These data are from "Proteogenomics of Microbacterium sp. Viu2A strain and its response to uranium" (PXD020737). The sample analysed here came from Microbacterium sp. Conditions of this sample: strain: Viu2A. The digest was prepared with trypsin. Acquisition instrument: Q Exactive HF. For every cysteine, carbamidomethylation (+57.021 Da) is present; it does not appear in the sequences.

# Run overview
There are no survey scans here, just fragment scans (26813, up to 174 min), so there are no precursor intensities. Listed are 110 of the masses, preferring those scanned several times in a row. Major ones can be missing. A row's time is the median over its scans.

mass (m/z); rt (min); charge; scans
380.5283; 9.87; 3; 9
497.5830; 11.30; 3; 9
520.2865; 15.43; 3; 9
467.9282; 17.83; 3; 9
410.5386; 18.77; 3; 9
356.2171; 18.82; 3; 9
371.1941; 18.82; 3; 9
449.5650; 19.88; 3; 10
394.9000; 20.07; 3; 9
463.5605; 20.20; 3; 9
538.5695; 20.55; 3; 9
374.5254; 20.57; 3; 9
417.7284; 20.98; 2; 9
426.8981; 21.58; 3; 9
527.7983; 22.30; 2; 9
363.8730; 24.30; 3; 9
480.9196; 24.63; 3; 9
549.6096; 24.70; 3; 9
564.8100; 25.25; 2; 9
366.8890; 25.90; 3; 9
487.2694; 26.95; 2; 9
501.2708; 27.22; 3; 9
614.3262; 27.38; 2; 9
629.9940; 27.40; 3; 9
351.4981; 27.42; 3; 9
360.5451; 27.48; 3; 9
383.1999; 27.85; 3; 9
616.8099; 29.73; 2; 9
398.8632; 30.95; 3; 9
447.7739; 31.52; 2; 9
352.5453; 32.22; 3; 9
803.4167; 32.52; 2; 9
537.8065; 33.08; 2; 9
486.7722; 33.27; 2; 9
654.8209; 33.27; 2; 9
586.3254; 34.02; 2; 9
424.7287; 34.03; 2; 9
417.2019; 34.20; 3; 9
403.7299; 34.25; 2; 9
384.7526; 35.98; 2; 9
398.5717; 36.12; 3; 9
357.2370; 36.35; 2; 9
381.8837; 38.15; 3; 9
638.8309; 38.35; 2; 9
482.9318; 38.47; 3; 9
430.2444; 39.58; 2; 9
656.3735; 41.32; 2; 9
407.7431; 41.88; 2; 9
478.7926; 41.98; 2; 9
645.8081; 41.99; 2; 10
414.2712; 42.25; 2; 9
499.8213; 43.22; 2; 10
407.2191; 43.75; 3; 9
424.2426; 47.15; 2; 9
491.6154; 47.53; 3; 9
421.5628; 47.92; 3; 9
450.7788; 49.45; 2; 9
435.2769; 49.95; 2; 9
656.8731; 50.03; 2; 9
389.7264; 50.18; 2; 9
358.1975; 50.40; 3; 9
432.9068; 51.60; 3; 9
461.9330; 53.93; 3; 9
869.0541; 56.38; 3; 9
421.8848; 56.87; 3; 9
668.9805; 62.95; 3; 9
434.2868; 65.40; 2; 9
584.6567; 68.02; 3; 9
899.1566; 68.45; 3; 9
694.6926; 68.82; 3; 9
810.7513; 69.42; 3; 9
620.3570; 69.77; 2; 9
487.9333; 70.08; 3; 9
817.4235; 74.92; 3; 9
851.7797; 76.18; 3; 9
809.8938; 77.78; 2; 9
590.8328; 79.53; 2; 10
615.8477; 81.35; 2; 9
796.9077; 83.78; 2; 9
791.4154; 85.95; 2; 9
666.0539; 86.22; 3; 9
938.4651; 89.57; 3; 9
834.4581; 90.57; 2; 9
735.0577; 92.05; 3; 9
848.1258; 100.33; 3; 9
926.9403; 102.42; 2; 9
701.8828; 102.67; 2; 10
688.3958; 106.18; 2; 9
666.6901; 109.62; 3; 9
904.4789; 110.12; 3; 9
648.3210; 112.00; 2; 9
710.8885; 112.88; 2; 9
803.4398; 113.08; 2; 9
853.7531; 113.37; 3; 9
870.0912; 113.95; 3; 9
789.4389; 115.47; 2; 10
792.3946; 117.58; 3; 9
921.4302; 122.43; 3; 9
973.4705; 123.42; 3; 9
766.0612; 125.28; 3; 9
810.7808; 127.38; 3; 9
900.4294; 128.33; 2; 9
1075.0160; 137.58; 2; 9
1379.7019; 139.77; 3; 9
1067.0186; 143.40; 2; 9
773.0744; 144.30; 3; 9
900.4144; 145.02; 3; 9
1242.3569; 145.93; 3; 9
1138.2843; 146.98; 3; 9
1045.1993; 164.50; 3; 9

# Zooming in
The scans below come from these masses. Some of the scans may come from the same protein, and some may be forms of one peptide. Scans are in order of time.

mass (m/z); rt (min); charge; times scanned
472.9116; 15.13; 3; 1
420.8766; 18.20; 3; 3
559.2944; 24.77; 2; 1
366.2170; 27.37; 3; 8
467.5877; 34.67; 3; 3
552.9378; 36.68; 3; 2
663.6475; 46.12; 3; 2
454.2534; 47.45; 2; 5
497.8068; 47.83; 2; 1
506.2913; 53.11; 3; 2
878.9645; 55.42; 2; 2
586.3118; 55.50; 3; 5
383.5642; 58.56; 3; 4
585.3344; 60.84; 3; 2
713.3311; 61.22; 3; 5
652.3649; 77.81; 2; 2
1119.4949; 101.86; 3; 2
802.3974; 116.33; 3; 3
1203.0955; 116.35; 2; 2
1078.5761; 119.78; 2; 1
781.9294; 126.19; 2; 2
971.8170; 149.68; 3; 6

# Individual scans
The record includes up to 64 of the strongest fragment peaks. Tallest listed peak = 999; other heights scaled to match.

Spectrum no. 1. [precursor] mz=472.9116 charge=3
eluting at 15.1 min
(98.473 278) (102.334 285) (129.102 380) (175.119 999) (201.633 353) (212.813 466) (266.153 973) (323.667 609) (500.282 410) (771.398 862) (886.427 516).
Explained peaks:
| m/z | ion |
|---|---|
| 175.12 | y1 |
| 201.63 | y3^2 |
| 266.15 | y4^2 |
| 323.67 | y5^2 |
| 500.28 | b4 |
| 771.40 | b7 |
| 886.43 | b8 |
Suggested sequence: LRTEVGDDEARR, very likely

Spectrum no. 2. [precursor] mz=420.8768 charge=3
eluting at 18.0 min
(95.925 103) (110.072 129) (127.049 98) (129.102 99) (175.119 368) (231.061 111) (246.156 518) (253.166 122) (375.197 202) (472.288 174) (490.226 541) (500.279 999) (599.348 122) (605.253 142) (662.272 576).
Explained peaks:
| m/z | ion |
|---|---|
| 175.12 | y1 |
| 231.06 | internal DD |
| 246.16 | y2 |
| 253.17 | b2-NH3 |
| 375.20 | y3 |
| 472.29 | a4 |
| 490.23 | y4 |
| 500.28 | b4 |
| 599.35 | b5 |
| 605.25 | y5 |
| 662.27 | y6 |
Suggested sequence: LRTEVGDDEAR, near certain

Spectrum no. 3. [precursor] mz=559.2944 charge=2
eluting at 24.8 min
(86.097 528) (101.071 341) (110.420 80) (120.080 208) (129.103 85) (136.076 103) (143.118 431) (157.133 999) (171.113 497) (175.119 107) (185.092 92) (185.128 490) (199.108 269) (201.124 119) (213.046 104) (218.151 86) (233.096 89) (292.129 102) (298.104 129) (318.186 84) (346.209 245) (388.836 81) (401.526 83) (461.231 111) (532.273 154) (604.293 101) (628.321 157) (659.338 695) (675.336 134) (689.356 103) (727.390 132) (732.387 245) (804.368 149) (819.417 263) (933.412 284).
Explained peaks:
| m/z | ion |
|---|---|
| 86.10 | Imm-L/I |
| 101.07 | Imm-Q |
| 129.10 | y1-H2O |
| 143.12 | a2 |
| 171.11 | b2 |
| 201.12 | y2-NH3 |
| 218.15 | y2 |
| 346.21 | y4 |
| 461.23 | y5 |
| 532.27 | y6 |
| 628.32 | y7-NH3 |
| 732.39 | y8 |
| 819.42 | y9 |
Suggested sequence: AVQSSLADAGAK, near certain

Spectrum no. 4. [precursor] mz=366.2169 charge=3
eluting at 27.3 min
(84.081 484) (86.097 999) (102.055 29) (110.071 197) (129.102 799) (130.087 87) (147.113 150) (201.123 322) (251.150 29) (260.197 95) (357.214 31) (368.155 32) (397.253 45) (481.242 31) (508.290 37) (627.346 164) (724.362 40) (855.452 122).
Explained peaks:
| m/z | ion |
|---|---|
| 84.08 | Imm-K-NH3 |
| 86.10 | Imm-L/I |
| 102.06 | Imm-E |
| 110.07 | Imm-H |
| 129.10 | y1-H2O |
| 130.09 | y1-NH3 |
| 147.11 | y1 |
| 251.15 | internal HL |
| 260.20 | y2 |
| 357.21 | b3 |
| 368.16 | internal TEH |
| 397.25 | y3 |
| 481.24 | internal LTEH |
| 508.29 | y4-H2O |
| 627.35 | y5 |
| 855.45 | y7 |
Suggested sequence: IKDLTEHLK, near certain

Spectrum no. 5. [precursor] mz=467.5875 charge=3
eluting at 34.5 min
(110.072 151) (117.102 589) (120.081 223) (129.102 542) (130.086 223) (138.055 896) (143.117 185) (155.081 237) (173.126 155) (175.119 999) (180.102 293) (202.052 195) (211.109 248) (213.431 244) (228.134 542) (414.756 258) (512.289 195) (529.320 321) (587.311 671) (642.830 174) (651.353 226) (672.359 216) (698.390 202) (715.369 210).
Explained peaks:
| m/z | ion |
|---|---|
| 175.12 | y1 |
| 211.11 | b2-NH3 |
| 228.13 | b2 |
| 414.76 | y7^2 |
| 512.29 | y4-NH3 |
| 529.32 | y4 |
| 587.31 | y10^2 |
| 642.83 | y11-NH3^2 |
| 698.39 | y6-NH3 |
Suggested sequence: VQETDLSVPTRR, very likely

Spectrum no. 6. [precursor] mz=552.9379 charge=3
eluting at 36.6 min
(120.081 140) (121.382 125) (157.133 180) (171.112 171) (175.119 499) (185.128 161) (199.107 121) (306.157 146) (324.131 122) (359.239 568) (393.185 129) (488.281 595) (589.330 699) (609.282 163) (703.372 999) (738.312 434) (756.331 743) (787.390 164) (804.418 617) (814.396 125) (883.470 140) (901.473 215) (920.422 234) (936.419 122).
Explained peaks:
| m/z | ion |
|---|---|
| 120.08 | Imm-F |
| 157.13 | internal AI-CO |
| 171.11 | internal PT-CO |
| 175.12 | y1 |
| 185.13 | internal AI |
| 199.11 | internal PT |
| 306.16 | b3 |
| 359.24 | y3 |
| 393.19 | b4 |
| 488.28 | y4 |
| 589.33 | y5 |
| 609.28 | b6-H2O |
| 703.37 | y6 |
| 738.31 | b7-H2O |
| 756.33 | b7 |
| 787.39 | y7-NH3 |
| 804.42 | y7 |
| 883.47 | y8-H2O |
| 901.47 | y8 |
| 936.42 | b9-H2O |
Suggested sequence: PAHSFSEPTNTEAIR, near certain

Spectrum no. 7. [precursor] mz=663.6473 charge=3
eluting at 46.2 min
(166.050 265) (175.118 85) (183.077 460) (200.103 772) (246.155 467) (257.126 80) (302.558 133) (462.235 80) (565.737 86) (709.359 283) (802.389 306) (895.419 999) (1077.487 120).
Explained peaks:
| m/z | ion |
|---|---|
| 175.12 | y1 |
| 183.08 | b2-NH3 |
| 200.10 | b2 |
| 246.16 | y2 |
| 257.13 | b3 |
| 462.24 | y4 |
| 709.36 | y13^2 |
| 802.39 | y15^2 |
| 895.42 | y17^2 |
| 1077.49 | y10 |
Suggested sequence: AQGEADALRSQAEAESEAR, very likely

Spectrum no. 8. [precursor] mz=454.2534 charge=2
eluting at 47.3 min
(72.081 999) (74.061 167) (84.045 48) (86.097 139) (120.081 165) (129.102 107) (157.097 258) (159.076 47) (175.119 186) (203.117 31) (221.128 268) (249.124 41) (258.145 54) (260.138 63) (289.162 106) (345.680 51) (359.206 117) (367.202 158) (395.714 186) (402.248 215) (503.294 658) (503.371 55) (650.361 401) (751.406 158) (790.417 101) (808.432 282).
Explained peaks:
| m/z | ion |
|---|---|
| 72.08 | Imm-V |
| 74.06 | Imm-T |
| 86.10 | Imm-L/I |
| 120.08 | Imm-F |
| 129.10 | a2 |
| 157.10 | b2 |
| 159.08 | internal GT |
| 175.12 | y1 |
| 221.13 | internal TF-CO |
| 249.12 | internal TF |
| 258.15 | b3 |
| 289.16 | y2 |
| 367.20 | y6-H2O^2 |
| 395.71 | y7-H2O^2 |
| 402.25 | y3 |
| 503.29 | y4 |
| 650.36 | y5 |
| 751.41 | y6 |
| 790.42 | y7-H2O |
| 808.43 | y7 |
Suggested sequence: VGTFTLNR, near certain

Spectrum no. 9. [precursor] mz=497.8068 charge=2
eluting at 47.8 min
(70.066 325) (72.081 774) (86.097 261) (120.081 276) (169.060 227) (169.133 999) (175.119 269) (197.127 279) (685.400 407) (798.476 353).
Explained peaks:
| m/z | ion |
|---|---|
| 70.07 | Imm-P |
| 72.08 | Imm-V |
| 86.10 | Imm-L/I |
| 169.13 | a2 |
| 175.12 | y1 |
| 197.13 | b2 |
| 685.40 | y6 |
| 798.48 | y7 |
Suggested sequence: PVIAQPTLR, very likely

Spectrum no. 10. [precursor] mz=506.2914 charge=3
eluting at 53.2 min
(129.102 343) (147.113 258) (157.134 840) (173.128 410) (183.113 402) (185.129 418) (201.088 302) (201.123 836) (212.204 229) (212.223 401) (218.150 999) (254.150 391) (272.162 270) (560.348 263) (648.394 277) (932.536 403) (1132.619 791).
Explained peaks:
| m/z | ion |
|---|---|
| 129.10 | y1-H2O |
| 147.11 | y1 |
| 157.13 | internal AI-CO |
| 173.13 | a2 |
| 183.11 | b2-H2O |
| 185.13 | internal AI |
| 201.09 | internal AE |
| 201.12 | b2 |
| 218.15 | y2 |
| 254.15 | b3-H2O |
| 272.16 | b3 |
| 932.54 | y9 |
| 1132.62 | y11 |
Suggested sequence: LSAIAESATLKVDAK, near certain

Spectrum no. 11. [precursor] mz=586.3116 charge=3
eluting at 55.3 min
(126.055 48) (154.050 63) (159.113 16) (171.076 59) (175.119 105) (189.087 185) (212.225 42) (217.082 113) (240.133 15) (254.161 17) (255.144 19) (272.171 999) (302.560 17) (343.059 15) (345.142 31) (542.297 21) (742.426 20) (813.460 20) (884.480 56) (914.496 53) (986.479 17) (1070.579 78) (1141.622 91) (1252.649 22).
Explained peaks:
| m/z | ion |
|---|---|
| 175.12 | y1 |
| 189.09 | a2 |
| 217.08 | b2 |
| 254.16 | y2-H2O |
| 255.14 | y2-NH3 |
| 272.17 | y2 |
| 345.14 | b3 |
| 742.43 | y6 |
| 813.46 | y7 |
| 914.50 | y8 |
Suggested sequence: SEQASVLQTALNKDPR, very likely

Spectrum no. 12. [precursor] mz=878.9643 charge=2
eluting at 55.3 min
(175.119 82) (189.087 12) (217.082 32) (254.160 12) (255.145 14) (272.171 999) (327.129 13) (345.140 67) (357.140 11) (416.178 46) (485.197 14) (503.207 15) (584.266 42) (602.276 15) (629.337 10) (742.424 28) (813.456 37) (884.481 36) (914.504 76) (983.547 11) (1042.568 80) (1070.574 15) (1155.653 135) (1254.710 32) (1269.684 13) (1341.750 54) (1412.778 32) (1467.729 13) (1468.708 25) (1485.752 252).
The same neutral mass as scan 11, at another charge and at about the same time. Shared peaks include that scan's b2, b3, y1, y2, y6, y7 and y8.
Explained peaks:
| m/z | ion |
|---|---|
| 175.12 | y1 |
| 189.09 | a2 |
| 217.08 | b2 |
| 254.16 | y2-H2O |
| 255.15 | y2-NH3 |
| 272.17 | y2 |
| 327.13 | b3-H2O |
| 345.14 | b3 |
| 416.18 | b4 |
| 485.20 | b5-H2O |
| 503.21 | b5 |
| 584.27 | b6-H2O |
| 602.28 | b6 |
| 629.34 | y5 |
| 742.42 | y6 |
| 813.46 | y7 |
| 914.50 | y8 |
| 1042.57 | y9 |
| 1155.65 | y10 |
| 1254.71 | y11 |
| 1341.75 | y12 |
| 1412.78 | y13 |
| 1467.73 | b14-H2O |
| 1468.71 | b14-NH3 |
| 1485.75 | b14 |
Suggested sequence: SEQASVLQTALNKDPR, near certain

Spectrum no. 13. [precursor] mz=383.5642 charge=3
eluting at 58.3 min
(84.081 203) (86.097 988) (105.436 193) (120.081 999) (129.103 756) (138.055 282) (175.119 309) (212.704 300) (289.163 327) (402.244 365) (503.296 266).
Against scan 8, this peptide measures about 241.18 Da heavier. Shared peaks include scan 8's y1, y2, y3 and y4.
Explained peaks:
| m/z | ion |
|---|---|
| 84.08 | Imm-K-NH3 |
| 86.10 | Imm-L/I |
| 120.08 | Imm-F |
| 175.12 | y1 |
| 289.16 | y2 |
| 402.24 | y3 |
| 503.30 | y4 |
Suggested sequence: IKVGTFTLNR, very likely

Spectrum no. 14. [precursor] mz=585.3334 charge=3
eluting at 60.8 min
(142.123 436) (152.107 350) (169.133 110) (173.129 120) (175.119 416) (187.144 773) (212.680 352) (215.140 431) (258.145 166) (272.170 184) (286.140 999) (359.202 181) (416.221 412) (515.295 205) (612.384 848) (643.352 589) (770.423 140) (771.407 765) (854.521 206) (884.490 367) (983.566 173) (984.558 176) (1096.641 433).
Explained peaks:
| m/z | ion |
|---|---|
| 175.12 | y1 |
| 187.14 | a2 |
| 215.14 | b2 |
| 612.38 | y5 |
| 770.42 | y14^2 |
| 854.52 | y7 |
| 983.57 | y8 |
| 1096.64 | y9 |
Suggested sequence: LTGGESLLENKPVLQR, very likely
Looks chimeric with: DGLLQQVGSPR/2 at m/z 585.32, with y2 272.17, b3 286.14, y3 359.20, y5 515.30, y6 643.35, y7 771.41, y8 884.49

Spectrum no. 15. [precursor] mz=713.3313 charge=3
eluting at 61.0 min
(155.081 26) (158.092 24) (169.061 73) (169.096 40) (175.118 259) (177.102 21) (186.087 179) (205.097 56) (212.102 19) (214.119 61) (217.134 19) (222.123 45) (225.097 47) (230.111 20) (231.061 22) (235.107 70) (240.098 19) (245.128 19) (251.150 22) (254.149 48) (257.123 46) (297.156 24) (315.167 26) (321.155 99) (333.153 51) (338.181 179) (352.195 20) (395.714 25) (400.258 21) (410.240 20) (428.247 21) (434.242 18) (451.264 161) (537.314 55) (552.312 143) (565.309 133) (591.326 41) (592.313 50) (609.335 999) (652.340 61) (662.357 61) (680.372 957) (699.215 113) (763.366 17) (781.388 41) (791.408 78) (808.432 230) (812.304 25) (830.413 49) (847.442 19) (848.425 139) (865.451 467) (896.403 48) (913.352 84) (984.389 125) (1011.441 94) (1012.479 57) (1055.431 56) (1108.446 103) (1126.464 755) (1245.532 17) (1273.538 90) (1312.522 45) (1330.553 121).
Explained peaks:
| m/z | ion |
|---|---|
| 158.09 | y1-NH3 |
| 175.12 | y1 |
| 177.10 | internal FG-CO |
| 186.09 | internal GQ |
| 205.10 | internal FG |
| 212.10 | internal AGT-H2O |
| 214.12 | b3 |
| 225.10 | internal HS |
| 230.11 | internal AGT |
| 231.06 | internal DD |
| 251.15 | internal LH |
| 257.12 | internal GQA |
| 297.16 | b4-H2O |
| 315.17 | b4 |
| 321.16 | y2-NH3 |
| 333.15 | internal FGQ |
| 338.18 | y2 |
| 352.20 | internal TLH |
| 395.71 | y7-H2O^2 |
| 400.26 | a5 |
| 410.24 | b5-H2O |
| 428.25 | b5 |
| 434.24 | y3-NH3 |
| 451.26 | y3 |
| 537.31 | a6 |
| 552.31 | y4 |
| 565.31 | b6 |
| 591.33 | y5-H2O |
| 592.31 | y5-NH3 |
| 609.34 | y5 |
| 652.34 | b7 |
| 662.36 | y6-H2O |
| 680.37 | y6 |
| 763.37 | b8-H2O |
| 781.39 | b8 |
| 791.41 | y7-NH3 |
| 808.43 | y7 |
| 847.44 | y8-H2O |
| 848.43 | y8-NH3 |
| 865.45 | y8 |
| 896.40 | b9 |
| 1011.44 | b10 |
| 1108.45 | b11-H2O |
| 1126.46 | b11 |
| 1245.53 | a12 |
| 1273.54 | b12 |
| 1330.55 | b13 |
Suggested sequence: AAATLHSEDDDFGQAGTLYR, near certain

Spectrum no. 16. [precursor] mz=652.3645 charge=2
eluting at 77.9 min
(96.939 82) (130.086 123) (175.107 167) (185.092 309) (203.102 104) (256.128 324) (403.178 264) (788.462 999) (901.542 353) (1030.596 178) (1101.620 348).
Explained peaks:
| m/z | ion |
|---|---|
| 175.11 | a2 |
| 185.09 | b2-H2O |
| 203.10 | b2 |
| 256.13 | b3-H2O |
| 403.18 | b4 |
| 788.46 | y8 |
| 901.54 | y9 |
| 1030.60 | y10 |
| 1101.62 | y11 |
Suggested sequence: TTAEIGSAITARL, very likely

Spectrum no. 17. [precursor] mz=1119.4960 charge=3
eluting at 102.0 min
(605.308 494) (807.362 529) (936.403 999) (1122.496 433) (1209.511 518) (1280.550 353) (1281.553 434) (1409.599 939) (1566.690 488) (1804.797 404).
Explained peaks:
| m/z | ion |
|---|---|
| 605.31 | y5 |
| 807.36 | y7 |
| 936.40 | y8 |
| 1122.50 | y9 |
| 1209.51 | y10 |
| 1280.55 | y11 |
| 1281.55 | y11 iso1 |
| 1409.60 | y12 |
| 1804.80 | y17 |
Suggested sequence: TYTPNSYGAAGGPEADPAAGVEASWESDGELMR, very likely

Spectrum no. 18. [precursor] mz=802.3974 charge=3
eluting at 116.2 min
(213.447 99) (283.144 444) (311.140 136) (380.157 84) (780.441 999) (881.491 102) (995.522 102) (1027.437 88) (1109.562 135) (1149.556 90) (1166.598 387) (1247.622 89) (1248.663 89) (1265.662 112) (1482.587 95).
Explained peaks:
| m/z | ion |
|---|---|
| 283.14 | a2 |
| 311.14 | b2 |
| 380.16 | b3-H2O |
| 780.44 | y6 |
| 881.49 | y7 |
| 995.52 | y8 |
| 1027.44 | b9 |
| 1109.56 | y9 |
| 1149.56 | y10-NH3 |
| 1166.60 | y10 |
| 1265.66 | y11 |
Suggested sequence: FYSTEGNLDIVGNNTPTFFLR, very likely

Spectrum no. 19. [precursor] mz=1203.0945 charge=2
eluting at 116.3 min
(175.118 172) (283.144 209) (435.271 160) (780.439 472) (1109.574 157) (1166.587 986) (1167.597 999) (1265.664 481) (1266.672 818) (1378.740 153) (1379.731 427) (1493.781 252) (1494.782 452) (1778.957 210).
The same neutral mass as scan 18, at another charge and at about the same time. The peaks in common include that scan's y6, y9, y10 and y11.
Explained peaks:
| m/z | ion |
|---|---|
| 175.12 | y1 |
| 283.14 | a2 |
| 435.27 | y3 |
| 780.44 | y6 |
| 1109.57 | y9 |
| 1166.59 | y10 |
| 1167.60 | y10 iso1 |
| 1265.66 | y11 |
| 1378.74 | y12 |
| 1493.78 | y13 |
| 1494.78 | y13 iso1 |
Suggested sequence: FYSTEGNLDIVGNNTPTFFLR, very likely

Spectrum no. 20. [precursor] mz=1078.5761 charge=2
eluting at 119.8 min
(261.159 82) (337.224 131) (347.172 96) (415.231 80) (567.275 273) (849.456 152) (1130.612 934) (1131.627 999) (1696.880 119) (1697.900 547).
Explained peaks:
| m/z | ion |
|---|---|
| 261.16 | b2 |
| 347.17 | internal FAGA |
| 567.28 | internal PGPLSD |
| 1130.61 | y10 |
| 1696.88 | y16 |
Suggested sequence: LFAGAPGPLSDPGEIDFVVVR, toss-up

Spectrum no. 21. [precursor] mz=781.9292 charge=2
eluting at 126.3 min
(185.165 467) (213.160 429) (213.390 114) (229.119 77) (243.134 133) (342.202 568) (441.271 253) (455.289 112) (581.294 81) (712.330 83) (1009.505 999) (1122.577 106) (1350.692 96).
Explained peaks:
| m/z | ion |
|---|---|
| 185.17 | a2 |
| 213.16 | b2 |
| 229.12 | internal EV |
| 243.13 | internal LE |
| 342.20 | b3 |
| 441.27 | b4 |
| 455.29 | internal LEVL |
| 581.29 | y5 |
| 712.33 | y6 |
| 1009.51 | y9 |
| 1122.58 | y10 |
| 1350.69 | y12 |
Suggested sequence: VLEVLPSIMAEFSK, very likely

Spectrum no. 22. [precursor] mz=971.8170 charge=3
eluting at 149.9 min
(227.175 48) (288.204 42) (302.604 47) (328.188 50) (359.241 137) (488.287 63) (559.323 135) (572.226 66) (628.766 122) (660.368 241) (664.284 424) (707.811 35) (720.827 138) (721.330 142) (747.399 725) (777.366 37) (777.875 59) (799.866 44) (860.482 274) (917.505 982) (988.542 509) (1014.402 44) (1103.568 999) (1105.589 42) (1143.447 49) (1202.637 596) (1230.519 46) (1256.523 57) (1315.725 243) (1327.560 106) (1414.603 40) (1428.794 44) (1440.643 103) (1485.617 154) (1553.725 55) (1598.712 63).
Explained peaks: none
Suggested sequence: no confident match

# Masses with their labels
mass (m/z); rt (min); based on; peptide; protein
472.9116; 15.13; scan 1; LRTEVGDDEARR; ppc
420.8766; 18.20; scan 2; LRTEVGDDEAR; ppc
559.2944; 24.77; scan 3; AVQSSLADAGAK; ppc
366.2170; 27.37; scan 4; IKDLTEHLK; rpsO
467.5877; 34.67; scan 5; VQETDLSVPTRR; S9 family peptidase (A0AAD3X4F0)
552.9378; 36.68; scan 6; PAHSFSEPTNTEAIR; ppc
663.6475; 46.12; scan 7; AQGEADALRSQAEAESEAR; Flotillin (A0A4Y4BDU8)
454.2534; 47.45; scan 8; VGTFTLNR; Catalase (A0ACD4B5A3)
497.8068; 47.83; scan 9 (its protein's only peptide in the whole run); PVIAQPTLR; PucR family transcriptional regulator (A0AAD3ZYY0) (rests on one peptide)
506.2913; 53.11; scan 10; LSAIAESATLKVDAK; Aminotransferase (A0AAD3ZZ84)
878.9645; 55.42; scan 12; SEQASVLQTALNKDPR; rplW
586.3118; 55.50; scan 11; SEQASVLQTALNKDPR; rplW
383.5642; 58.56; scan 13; IKVGTFTLNR; Catalase (A0ACD4B5A3)
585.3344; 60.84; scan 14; LTGGESLLENKPVLQR; ppc
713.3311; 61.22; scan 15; AAATLHSEDDDFGQAGTLYR; Catalase (A0ACD4B5A3)
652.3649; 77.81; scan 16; TTAEIGSAITARL; leuB
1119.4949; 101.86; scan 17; TYTPNSYGAAGGPEADPAAGVEASWESDGELMR; Catalase (A0ACD4B5A3)
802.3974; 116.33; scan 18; FYSTEGNLDIVGNNTPTFFLR; Catalase (A0ACD4B5A3)
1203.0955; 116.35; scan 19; FYSTEGNLDIVGNNTPTFFLR; Catalase (A0ACD4B5A3)
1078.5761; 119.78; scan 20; LFAGAPGPLSDPGEIDFVVVR (uncertain); leuB, if the peptide is right
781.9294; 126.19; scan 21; VLEVLPSIMAEFSK; Flotillin (A0A4Y4BDU8)
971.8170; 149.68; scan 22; unknown; -

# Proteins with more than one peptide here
- Scans 1, 2, 3, 6 and 14: 5 peptides of Phosphoenolpyruvate carboxylase (ppc, A0A4Y4BB56, Microbacterium maritypicum). These scans cover residues 3-17, 142-153, 395-406 and 824-839 of its 897 residues.
- Scans 7 and 21: 2 peptides of Flotillin (MLI01_29580, A0A4Y4BDU8, Microbacterium maritypicum). These scans cover residues 369-387 and 428-441 of its 534 residues.
- Scans 8, 13, 15, 17, 18 and 19: 5 peptides of Catalase (NMQ05_17620, A0ACD4B5A3, Microbacterium maritypicum). These scans cover residues 114-134, 289-298 and 381-433 of its 483 residues.